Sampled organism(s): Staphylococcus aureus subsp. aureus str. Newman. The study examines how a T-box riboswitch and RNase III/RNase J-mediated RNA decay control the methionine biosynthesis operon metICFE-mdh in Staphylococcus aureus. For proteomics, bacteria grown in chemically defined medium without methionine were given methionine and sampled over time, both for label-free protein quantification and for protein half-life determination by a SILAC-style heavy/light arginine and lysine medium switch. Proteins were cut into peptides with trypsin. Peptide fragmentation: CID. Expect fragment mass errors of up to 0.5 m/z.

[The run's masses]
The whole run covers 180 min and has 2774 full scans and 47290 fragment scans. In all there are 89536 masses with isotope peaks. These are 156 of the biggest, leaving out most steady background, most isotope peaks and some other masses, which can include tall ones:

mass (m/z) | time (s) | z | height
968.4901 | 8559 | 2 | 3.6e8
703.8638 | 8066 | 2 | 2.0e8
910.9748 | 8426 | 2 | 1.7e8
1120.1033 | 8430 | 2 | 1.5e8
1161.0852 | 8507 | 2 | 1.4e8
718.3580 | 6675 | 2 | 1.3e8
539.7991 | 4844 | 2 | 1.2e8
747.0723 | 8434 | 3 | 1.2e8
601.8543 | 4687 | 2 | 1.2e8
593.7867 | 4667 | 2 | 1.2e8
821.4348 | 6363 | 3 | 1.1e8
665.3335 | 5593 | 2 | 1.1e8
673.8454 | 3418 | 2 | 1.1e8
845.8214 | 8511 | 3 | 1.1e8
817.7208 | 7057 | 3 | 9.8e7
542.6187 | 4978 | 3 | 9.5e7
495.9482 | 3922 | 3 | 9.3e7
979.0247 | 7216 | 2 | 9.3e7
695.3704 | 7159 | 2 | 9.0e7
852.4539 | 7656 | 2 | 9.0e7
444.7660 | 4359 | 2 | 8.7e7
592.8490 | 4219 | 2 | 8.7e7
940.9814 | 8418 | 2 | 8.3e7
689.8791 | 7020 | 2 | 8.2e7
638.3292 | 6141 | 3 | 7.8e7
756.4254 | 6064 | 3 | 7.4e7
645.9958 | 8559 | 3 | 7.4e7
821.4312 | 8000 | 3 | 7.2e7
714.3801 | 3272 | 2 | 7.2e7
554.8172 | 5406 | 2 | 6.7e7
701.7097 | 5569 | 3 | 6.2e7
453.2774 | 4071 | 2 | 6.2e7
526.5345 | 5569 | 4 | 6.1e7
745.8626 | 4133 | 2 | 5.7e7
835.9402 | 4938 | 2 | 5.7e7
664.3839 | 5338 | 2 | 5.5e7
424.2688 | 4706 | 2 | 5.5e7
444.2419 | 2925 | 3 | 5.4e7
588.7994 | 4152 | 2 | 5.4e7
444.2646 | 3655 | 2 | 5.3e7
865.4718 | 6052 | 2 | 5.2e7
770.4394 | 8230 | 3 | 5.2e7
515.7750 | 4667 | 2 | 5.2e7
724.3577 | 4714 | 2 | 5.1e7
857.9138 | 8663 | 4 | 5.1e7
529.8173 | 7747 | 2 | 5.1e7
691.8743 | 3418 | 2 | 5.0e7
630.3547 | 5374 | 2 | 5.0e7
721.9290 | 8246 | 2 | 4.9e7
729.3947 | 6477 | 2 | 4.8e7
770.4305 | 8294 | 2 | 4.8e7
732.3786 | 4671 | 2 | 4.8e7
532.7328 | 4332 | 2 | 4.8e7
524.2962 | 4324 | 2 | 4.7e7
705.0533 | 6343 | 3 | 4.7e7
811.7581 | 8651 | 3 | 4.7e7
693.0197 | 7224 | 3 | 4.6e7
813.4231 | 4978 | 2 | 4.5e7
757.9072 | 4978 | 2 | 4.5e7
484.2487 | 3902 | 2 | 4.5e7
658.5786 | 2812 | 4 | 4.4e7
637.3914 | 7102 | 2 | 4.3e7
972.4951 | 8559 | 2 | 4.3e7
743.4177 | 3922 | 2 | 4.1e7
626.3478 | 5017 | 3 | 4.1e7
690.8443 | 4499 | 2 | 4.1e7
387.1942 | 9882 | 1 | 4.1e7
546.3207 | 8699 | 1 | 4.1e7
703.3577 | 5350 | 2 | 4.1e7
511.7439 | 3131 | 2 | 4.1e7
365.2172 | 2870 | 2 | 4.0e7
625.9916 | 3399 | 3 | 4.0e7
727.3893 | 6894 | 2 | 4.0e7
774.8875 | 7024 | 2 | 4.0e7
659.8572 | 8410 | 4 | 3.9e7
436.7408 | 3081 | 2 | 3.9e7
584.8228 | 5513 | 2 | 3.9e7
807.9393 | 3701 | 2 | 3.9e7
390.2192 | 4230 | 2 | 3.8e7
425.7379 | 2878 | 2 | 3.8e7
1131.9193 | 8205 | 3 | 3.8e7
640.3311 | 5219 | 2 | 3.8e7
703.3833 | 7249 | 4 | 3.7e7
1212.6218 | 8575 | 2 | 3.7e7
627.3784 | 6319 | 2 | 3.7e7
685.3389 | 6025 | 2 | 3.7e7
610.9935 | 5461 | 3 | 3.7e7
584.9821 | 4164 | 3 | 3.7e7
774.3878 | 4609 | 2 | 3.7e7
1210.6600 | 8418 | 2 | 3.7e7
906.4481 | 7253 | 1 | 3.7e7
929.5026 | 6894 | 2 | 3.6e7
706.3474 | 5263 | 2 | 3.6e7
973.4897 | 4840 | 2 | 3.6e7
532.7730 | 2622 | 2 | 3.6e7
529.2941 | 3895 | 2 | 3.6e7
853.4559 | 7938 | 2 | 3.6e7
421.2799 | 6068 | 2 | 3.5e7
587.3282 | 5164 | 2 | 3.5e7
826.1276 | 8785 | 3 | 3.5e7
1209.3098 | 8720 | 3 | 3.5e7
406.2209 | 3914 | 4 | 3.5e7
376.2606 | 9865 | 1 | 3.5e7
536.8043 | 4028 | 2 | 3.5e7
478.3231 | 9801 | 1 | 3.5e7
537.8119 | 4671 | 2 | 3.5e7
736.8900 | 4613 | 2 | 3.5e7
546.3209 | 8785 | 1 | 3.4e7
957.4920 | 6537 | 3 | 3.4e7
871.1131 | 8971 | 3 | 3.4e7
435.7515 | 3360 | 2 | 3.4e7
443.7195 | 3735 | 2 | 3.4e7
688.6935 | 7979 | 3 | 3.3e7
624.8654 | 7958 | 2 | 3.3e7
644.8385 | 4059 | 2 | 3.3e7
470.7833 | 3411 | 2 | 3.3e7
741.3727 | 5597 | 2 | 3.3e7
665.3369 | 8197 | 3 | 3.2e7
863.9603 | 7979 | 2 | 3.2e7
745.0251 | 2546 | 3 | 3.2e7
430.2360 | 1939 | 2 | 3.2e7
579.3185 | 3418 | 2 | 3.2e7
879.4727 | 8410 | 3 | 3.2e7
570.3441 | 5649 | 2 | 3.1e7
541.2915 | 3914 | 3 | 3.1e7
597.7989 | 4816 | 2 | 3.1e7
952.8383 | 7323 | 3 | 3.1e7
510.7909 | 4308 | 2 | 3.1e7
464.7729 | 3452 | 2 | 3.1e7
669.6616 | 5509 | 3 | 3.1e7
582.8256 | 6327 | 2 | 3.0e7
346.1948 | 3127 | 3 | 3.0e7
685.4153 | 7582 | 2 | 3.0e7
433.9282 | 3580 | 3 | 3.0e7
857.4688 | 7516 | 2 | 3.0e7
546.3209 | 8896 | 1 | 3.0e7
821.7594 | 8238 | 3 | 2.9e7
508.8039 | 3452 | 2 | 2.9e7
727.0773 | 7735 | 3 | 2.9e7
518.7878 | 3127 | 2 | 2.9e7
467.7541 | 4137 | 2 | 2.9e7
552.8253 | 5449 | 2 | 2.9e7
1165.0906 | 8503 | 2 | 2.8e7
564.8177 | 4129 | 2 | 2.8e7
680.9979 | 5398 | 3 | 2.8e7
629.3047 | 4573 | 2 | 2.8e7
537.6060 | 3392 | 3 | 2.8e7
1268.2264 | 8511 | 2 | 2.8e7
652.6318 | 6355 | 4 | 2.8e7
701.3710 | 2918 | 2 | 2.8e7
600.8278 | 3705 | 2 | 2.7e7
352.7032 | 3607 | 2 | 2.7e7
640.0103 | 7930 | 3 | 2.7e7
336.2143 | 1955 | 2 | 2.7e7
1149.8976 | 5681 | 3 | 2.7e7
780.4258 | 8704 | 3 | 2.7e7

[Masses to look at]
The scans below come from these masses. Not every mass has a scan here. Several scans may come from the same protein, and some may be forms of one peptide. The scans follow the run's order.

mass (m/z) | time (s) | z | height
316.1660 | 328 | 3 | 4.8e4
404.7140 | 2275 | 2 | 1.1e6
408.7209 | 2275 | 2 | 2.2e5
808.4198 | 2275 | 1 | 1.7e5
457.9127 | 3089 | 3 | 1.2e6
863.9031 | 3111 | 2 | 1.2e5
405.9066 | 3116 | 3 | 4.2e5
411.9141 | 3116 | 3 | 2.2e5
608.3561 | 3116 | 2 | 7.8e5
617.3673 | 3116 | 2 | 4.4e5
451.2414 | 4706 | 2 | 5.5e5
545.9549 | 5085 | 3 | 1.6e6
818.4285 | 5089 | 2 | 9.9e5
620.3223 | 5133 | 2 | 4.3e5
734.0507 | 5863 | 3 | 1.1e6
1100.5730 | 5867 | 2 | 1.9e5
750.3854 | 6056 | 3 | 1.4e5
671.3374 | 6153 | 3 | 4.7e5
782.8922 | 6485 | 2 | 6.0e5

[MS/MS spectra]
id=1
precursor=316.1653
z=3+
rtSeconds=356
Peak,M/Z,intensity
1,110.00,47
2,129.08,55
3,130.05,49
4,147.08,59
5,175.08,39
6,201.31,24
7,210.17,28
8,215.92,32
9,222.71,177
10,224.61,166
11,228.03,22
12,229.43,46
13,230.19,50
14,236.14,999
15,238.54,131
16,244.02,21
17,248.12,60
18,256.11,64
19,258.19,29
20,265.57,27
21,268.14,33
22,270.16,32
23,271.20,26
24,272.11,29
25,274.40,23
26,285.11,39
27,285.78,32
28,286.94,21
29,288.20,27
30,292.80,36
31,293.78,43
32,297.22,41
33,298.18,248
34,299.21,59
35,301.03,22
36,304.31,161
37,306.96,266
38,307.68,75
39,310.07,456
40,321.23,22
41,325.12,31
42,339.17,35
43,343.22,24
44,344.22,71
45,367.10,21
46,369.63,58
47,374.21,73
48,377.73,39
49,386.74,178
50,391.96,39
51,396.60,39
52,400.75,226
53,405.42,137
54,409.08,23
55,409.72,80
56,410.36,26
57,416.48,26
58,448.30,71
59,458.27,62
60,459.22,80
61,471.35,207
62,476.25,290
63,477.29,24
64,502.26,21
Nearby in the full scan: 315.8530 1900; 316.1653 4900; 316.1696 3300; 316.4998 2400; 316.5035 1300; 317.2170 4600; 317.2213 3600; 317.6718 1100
Peptide candidates: {"HSNHPGGIK": "99%"}
Peaks accounted for: 147.08 y1; 236.14 y5^2+; 238.54 b4^2+; 310.07 precursor-H2O^3+; 339.17 b3; 374.21 y4; 400.75 b8^2+; 405.42 y8^2+; 471.35 y5; 476.25 b4; 477.29 b4 13C

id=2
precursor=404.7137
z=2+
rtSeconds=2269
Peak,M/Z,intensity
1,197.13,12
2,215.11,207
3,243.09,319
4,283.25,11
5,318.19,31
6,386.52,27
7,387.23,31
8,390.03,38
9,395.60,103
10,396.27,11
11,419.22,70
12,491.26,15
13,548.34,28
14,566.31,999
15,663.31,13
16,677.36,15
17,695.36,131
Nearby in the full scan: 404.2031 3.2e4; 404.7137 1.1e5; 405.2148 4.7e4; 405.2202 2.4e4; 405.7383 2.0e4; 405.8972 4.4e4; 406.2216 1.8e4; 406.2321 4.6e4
Peptide candidates: {"IEFTGNK": "99%"}
Peaks accounted for: 215.11 a2; 243.09 b2; 318.19 y3; 395.60 precursor-H2O^2+; 419.22 y4; 491.26 b4; 566.31 y5; 677.36 y6-H2O; 695.36 y6

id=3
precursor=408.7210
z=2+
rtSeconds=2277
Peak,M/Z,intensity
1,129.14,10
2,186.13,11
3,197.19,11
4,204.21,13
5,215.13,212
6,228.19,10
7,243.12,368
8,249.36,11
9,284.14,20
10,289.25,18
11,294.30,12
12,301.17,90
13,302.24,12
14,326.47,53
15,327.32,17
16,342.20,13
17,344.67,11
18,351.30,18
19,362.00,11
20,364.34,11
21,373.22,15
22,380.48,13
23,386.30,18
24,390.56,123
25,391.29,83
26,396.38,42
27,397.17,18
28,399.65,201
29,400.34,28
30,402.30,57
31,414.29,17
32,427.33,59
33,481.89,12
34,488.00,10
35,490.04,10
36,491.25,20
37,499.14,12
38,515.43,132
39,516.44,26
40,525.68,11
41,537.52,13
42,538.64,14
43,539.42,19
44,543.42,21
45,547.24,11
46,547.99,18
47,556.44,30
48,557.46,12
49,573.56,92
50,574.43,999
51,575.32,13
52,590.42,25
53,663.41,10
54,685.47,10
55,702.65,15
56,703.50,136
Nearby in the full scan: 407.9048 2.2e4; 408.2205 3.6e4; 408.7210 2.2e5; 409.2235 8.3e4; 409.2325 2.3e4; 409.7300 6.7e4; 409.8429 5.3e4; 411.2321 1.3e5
Against scan 2, the neutral mass is about 8.01 Da heavier. Recurring here: that scan's b2. Shifted by that mass: that scan's y3 to 326.47, y4 to 427.33, y5 to 574.43, y6 to 703.50.
Peptide candidates: {"IEFTGNK(+8.01)": "99%"}
Peaks accounted for: 215.13 a2; 243.12 b2; 326.47 y3; 390.56 b3; 399.65 precursor-H2O^2+; 427.33 y4; 556.44 y5-H2O; 557.46 y5-H2O 13C; 574.43 y5; 575.32 y5 13C; 703.50 y6

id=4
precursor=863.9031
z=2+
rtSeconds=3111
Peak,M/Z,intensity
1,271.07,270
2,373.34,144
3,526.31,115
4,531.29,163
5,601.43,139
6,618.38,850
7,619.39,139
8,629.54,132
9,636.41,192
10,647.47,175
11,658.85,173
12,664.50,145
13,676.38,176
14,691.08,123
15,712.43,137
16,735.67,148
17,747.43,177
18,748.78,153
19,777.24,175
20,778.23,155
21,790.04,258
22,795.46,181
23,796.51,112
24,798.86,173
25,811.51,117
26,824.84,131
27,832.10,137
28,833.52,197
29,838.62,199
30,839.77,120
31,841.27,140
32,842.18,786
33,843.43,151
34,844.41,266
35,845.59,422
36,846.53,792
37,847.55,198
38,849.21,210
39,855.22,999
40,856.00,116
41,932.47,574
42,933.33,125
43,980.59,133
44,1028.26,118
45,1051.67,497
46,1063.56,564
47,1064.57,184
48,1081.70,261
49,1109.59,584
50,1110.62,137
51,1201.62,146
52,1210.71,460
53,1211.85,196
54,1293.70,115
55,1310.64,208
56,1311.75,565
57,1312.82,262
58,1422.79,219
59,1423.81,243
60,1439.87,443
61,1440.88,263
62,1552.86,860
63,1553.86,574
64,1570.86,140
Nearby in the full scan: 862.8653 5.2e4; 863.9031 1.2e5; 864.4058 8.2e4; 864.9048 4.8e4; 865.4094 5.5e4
Peptide candidates: {"MRQTFMANESNIER": "99%"}
Peaks accounted for: 271.07 b2-NH3; 531.29 y4; 601.43 y5-NH3; 618.38 y5; 619.39 y5 13C; 636.41 a5; 664.50 b5; 747.43 y6; 795.46 b6; 796.51 b6 13C; 844.41 y7-NH3; 855.22 precursor-H2O^2+; 932.47 y8; 933.33 y8 13C; 980.59 b8; 1063.56 y9; 1064.57 y9 13C; 1109.59 b9; 1110.62 b9 13C; 1210.71 y10; 1211.85 y10 13C; 1293.70 b11-NH3 or y11-H2O; 1310.64 b11; 1311.75 y11; 1312.82 y11 13C; 1422.79 y12-NH3; 1423.81 b12; 1439.87 y12; 1440.88 y12 13C; 1552.86 b13; 1553.86 b13 13C

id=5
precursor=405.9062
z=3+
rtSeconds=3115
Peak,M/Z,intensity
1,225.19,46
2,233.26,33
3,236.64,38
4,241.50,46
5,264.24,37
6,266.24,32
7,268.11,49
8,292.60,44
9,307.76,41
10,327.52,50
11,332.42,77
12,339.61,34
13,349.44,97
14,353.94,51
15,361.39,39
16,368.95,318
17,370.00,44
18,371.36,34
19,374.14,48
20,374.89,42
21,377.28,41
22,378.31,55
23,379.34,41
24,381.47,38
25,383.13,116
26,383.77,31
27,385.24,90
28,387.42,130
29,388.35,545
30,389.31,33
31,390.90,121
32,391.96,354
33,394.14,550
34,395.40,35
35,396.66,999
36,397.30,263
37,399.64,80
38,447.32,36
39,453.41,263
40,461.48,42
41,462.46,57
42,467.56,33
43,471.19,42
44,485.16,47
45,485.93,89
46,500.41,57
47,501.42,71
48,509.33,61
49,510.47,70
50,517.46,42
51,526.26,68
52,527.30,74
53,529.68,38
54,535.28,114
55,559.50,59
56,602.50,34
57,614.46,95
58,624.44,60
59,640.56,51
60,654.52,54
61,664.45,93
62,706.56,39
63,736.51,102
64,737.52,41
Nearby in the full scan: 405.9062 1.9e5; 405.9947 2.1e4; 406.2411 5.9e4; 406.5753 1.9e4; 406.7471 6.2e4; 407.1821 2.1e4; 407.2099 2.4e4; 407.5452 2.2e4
Peptide candidates: {"TRELNTLLQK": "95%"}
Peaks accounted for: 349.44 b6-H2O^2+; 387.42 b3; 388.35 y3; 389.31 y3 13C; 500.41 b4; 501.42 y4; 535.28 b9^2+; 602.50 y5; 614.46 b5

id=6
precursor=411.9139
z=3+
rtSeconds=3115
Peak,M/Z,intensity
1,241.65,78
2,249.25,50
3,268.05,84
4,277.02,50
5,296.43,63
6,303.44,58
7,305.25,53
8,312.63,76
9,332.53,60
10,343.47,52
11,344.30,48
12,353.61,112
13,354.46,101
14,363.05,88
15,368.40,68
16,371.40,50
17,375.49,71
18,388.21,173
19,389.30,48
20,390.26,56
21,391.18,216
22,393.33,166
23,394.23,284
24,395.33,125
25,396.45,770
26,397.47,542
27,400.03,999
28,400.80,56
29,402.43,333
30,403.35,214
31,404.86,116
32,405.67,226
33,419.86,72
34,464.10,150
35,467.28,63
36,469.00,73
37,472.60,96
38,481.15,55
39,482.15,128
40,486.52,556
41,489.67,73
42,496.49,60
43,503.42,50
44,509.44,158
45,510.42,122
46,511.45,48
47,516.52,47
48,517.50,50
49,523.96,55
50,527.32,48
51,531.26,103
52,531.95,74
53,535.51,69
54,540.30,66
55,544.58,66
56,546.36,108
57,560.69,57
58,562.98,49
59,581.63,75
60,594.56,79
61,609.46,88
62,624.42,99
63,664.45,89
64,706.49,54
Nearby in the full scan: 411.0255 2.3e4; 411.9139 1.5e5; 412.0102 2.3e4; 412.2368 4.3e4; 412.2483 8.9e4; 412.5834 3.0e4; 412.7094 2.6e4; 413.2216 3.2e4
Peptide candidates: {"TR(+10.01)ELNTLLQK(+8.01)": "90%"}
Peaks accounted for: 363.05 y6^2+; 396.45 y3; 509.44 y4; 624.42 b5

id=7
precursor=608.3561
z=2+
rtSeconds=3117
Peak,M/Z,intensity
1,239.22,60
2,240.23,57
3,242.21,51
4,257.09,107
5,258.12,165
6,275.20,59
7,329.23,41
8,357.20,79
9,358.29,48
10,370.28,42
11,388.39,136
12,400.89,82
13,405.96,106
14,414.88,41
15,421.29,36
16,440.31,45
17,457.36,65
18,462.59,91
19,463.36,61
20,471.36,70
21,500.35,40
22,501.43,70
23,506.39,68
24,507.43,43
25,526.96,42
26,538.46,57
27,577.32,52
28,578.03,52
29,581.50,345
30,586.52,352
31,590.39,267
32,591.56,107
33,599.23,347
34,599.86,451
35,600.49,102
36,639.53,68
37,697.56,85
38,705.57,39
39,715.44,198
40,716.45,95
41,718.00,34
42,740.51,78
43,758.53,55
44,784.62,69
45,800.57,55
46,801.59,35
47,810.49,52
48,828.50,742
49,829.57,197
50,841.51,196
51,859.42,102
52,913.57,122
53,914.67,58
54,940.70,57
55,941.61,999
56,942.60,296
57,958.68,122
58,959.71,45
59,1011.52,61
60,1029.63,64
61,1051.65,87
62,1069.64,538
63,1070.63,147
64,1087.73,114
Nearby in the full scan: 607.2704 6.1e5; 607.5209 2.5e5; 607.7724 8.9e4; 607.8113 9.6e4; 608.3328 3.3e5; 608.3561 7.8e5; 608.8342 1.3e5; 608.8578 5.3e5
Same neutral mass as scan 5, in a different charge state and at about the same time. Shared peaks include scan 5's b4, y3 and y4.
Peptide candidates: {"TRELNTLLQK": "99%"}
Peaks accounted for: 258.12 b2; 275.20 y2; 388.39 y3; 500.35 b4; 501.43 y4; 599.23 precursor-H2O^2+; 715.44 b6; 716.45 y6; 810.49 b7-H2O; 828.50 b7; 829.57 y7; 913.57 a8; 941.61 b8; 942.60 b8 13C; 958.68 y8; 959.71 y8 13C; 1051.65 b9-H2O; 1069.64 b9; 1070.63 b9 13C

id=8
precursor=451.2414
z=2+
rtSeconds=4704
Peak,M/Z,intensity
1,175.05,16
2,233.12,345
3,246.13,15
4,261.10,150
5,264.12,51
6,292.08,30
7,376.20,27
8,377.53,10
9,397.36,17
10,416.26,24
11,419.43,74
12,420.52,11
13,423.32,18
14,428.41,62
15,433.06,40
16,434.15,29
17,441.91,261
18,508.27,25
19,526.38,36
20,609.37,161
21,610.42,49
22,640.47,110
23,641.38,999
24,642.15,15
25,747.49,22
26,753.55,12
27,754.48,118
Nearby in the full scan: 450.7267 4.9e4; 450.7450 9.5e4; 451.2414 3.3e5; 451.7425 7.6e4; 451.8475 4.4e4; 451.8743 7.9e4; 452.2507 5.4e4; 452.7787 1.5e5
Peptide candidates: {"FLDELEK(+8.01)": "99%"}
Peaks accounted for: 233.12 a2; 261.10 b2; 376.20 b3; 397.36 y3; 508.27 y4-H2O; 526.38 y4; 641.38 y5; 747.49 b6; 754.48 y6

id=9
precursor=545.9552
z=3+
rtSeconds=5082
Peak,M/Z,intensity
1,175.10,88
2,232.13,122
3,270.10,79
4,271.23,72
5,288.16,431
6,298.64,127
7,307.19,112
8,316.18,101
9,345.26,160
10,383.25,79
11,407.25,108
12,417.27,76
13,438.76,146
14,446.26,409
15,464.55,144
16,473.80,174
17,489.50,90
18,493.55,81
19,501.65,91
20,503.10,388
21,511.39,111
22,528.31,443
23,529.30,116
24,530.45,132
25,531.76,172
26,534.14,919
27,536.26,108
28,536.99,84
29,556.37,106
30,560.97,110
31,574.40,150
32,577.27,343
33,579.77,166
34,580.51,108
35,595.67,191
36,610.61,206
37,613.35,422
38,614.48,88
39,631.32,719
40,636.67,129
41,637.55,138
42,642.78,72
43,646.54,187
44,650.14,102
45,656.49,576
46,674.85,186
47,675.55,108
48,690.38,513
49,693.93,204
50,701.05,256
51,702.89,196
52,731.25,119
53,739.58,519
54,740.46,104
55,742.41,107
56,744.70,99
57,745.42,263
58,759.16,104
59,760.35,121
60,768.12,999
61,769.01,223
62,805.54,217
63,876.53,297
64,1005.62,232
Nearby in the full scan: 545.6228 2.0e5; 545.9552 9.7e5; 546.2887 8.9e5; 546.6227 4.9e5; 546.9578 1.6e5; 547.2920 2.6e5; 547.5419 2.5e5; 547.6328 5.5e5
Peptide candidates: {"KWYVIDAEGQTLGR": "99%"}
Peaks accounted for: 175.10 y1; 232.13 y2; 288.16 y5^2+; 316.18 y6^2+; 345.26 y3; 438.76 b7^2+; 446.26 y4; 473.80 y9^2+; 503.10 b8^2+; 530.45 y10^2+; 531.76 b9^2+; 574.40 y5; 577.27 b4; 579.77 y11^2+; 613.35 y6-H2O; 614.48 y6-H2O 13C; 631.32 y6; 646.54 b11^2+; 690.38 b5; 693.93 b12-H2O^2+; 702.89 b12^2+; 742.41 y7-H2O; 760.35 y7; 805.54 b6; 876.53 b7; 1005.62 b8

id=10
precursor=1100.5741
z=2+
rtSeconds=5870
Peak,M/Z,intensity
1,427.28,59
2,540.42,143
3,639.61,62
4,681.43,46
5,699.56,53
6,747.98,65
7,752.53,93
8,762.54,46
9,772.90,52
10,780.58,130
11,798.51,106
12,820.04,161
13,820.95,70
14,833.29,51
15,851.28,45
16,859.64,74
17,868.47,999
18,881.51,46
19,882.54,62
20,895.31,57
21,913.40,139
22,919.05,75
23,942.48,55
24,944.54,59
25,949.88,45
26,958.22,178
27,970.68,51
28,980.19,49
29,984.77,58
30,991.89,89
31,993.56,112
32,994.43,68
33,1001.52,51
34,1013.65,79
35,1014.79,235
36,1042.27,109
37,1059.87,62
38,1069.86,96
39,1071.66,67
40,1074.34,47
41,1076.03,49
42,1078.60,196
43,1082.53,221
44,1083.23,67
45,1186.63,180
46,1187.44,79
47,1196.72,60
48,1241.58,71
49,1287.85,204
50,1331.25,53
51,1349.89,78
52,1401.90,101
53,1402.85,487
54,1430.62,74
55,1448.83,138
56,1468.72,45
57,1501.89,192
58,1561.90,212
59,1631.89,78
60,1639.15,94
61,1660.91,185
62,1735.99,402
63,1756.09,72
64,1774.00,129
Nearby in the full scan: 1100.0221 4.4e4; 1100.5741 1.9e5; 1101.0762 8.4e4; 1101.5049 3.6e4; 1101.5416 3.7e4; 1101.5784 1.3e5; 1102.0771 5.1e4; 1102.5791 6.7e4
Peptide candidates: {"VTYTPHVDTGDYVIVINASK(+8.01)": "99%"}
Peaks accounted for: 427.28 y4; 540.42 y5; 639.61 y6; 681.43 b6-H2O; 699.56 b6; 752.53 y7; 780.58 b7-H2O; 798.51 b7; 820.04 y15^2+; 859.64 y16-H2O^2+; 868.47 y16^2+; 913.40 b8; 919.05 y17^2+; 944.54 b17^2+; 1014.79 y9; 1042.27 y19-H2O^2+; 1071.66 b10; 1186.63 b11; 1187.44 b11 13C; 1287.85 y12; 1402.85 y13; 1448.83 b13; 1501.89 y14; 1561.90 b14; 1639.15 y15; 1660.91 b15; 1735.99 y16; 1756.09 b16-H2O; 1774.00 b16

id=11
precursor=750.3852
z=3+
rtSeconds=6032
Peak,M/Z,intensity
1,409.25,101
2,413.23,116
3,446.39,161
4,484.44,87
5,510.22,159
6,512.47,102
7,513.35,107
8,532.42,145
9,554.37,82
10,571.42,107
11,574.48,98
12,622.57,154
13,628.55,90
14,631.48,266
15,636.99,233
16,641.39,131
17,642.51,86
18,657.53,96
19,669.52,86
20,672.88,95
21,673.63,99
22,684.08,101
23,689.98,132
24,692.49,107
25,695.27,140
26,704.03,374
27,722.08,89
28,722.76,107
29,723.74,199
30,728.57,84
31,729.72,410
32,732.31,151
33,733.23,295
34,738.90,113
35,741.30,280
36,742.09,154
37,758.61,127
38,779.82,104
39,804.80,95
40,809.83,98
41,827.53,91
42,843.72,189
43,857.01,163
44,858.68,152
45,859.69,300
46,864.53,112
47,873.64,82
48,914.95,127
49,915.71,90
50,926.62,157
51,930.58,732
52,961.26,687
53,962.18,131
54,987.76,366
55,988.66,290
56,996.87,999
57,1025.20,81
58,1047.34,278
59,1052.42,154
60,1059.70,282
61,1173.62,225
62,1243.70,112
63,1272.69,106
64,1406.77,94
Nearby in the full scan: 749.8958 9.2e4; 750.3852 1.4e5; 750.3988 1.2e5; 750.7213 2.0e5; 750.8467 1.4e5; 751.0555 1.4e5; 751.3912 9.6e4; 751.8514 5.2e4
Peptide candidates: {"(+57.02)-VTYTPHVDTGDYVIVINASK": "85%"}
Peaks accounted for: 532.42 y5; 622.57 b11^2+; 631.48 y6; 704.03 b12^2+; 809.83 b14^2+; 843.72 y8; 859.69 b15^2+; 864.53 y16^2+; 914.95 y17^2+; 987.76 y18-H2O^2+; 996.87 y18^2+; 1047.34 y19^2+; 1052.42 b19^2+; 1243.70 b11; 1406.77 b12

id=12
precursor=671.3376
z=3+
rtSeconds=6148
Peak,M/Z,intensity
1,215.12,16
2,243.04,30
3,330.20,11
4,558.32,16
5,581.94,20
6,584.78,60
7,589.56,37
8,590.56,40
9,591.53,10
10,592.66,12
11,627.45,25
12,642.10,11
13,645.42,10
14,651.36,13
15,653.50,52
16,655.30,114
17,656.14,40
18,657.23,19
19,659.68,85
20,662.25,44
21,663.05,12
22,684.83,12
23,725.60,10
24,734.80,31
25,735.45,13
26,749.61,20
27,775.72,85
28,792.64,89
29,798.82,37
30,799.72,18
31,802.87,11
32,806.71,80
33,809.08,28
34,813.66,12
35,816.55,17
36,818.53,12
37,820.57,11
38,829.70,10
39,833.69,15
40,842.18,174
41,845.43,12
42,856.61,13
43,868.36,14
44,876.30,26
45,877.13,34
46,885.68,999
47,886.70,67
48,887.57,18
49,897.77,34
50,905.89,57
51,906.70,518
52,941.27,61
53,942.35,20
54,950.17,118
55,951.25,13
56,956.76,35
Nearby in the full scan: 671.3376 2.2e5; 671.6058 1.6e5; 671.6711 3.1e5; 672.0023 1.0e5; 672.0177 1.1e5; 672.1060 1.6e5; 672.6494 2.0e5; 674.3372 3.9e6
Peptide candidates: {"IESANENDVDFYNLLKK": "90%"}
Peaks accounted for: 243.04 b2; 749.61 y12^2+; 806.71 y13^2+; 842.18 y14^2+; 885.68 y15^2+; 950.17 y16^2+

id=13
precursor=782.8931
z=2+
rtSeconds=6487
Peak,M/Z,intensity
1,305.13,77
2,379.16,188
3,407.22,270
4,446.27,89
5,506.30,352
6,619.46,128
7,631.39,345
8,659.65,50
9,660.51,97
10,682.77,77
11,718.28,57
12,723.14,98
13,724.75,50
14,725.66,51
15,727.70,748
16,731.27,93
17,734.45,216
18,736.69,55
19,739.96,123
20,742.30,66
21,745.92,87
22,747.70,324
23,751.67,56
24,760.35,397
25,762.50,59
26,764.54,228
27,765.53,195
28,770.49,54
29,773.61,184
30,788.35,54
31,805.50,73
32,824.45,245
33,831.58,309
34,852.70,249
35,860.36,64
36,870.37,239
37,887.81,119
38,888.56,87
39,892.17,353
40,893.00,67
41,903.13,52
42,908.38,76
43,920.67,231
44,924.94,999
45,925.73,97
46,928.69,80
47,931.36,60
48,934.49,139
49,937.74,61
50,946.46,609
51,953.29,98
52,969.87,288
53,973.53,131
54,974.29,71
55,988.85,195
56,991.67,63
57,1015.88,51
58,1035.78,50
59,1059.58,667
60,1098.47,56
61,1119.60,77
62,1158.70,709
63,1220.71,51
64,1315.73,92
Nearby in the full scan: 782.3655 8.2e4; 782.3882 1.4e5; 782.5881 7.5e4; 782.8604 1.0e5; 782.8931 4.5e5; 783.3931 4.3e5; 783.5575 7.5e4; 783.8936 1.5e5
Compared with scan 9, this peptide measures about 71.07 Da lighter. The peaks in common include scan 9's y4, y6 and y7. Moved by the same mass: scan 9's b4 to 506.30 (b3 here), b5 to 619.46 (b4 here), b6 to 734.45 (b5 here), b7 to 805.50 (b6 here), b8 to 934.49 (b7 here).
Peptide candidates: {"(+57.02)-WYVIDAEGQTLGR": "75%"}
Peaks accounted for: 379.16 a2; 407.22 b2; 446.27 y4; 506.30 b3; 619.46 b4; 631.39 y6; 734.45 b5; 760.35 y7; 805.50 b6; 831.58 y8; 934.49 b7; 946.46 y9; 973.53 b8-H2O; 991.67 b8; 1059.58 y10; 1119.60 b9; 1158.70 y11; 1220.71 b10; 1315.73 b11-H2O

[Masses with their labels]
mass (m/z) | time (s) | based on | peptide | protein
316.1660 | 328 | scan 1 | HSNHPGGIK | rplM
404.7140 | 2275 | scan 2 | IEFTGNK | rplM
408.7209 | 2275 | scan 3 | IEFTGNK(+8.01) | rplM
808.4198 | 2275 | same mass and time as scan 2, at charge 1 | IEFTGNK | rplM
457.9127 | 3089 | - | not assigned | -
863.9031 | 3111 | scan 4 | MRQTFMANESNIER | rplM
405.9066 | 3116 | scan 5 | TRELNTLLQK | codY
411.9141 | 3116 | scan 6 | TR(+10.01)ELNTLLQK(+8.01) | codY
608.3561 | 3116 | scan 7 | TRELNTLLQK | codY
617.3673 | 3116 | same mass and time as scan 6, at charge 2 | TR(+10.01)ELNTLLQK(+8.01) | codY
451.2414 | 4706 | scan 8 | FLDELEK(+8.01) | codY
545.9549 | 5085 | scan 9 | KWYVIDAEGQTLGR | rplM
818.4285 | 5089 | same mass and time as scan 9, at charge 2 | KWYVIDAEGQTLGR | rplM
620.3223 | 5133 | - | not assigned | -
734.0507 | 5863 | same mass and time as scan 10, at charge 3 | VTYTPHVDTGDYVIVINASK(+8.01) | rplM
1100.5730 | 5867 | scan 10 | VTYTPHVDTGDYVIVINASK(+8.01) | rplM
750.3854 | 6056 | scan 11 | (+57.02)-VTYTPHVDTGDYVIVINASK | rplM
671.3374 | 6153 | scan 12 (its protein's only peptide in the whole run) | IESANENDVDFYNLLKK | Uncharacterized protein (A0A0H3KHS8) (rests on one peptide)
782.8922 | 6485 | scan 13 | (+57.02)-WYVIDAEGQTLGR (uncertain) | rplM, if the peptide is right

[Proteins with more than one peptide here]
- Scans 1, 2, 3, 4, 9, 10 and 11: 5 peptides of Large ribosomal subunit protein uL13 (rplM, A6QJ60). These scans cover residues 1-28, 43-69 and 78-86 of its 145 residues. Scan 13 may belong here too.
- Scans 5, 6, 7 and 8: 2 peptides of Global transcriptional regulator CodY (codY, A6QGF5). These scans cover residues 7-16 and 249-255 of its 257 residues.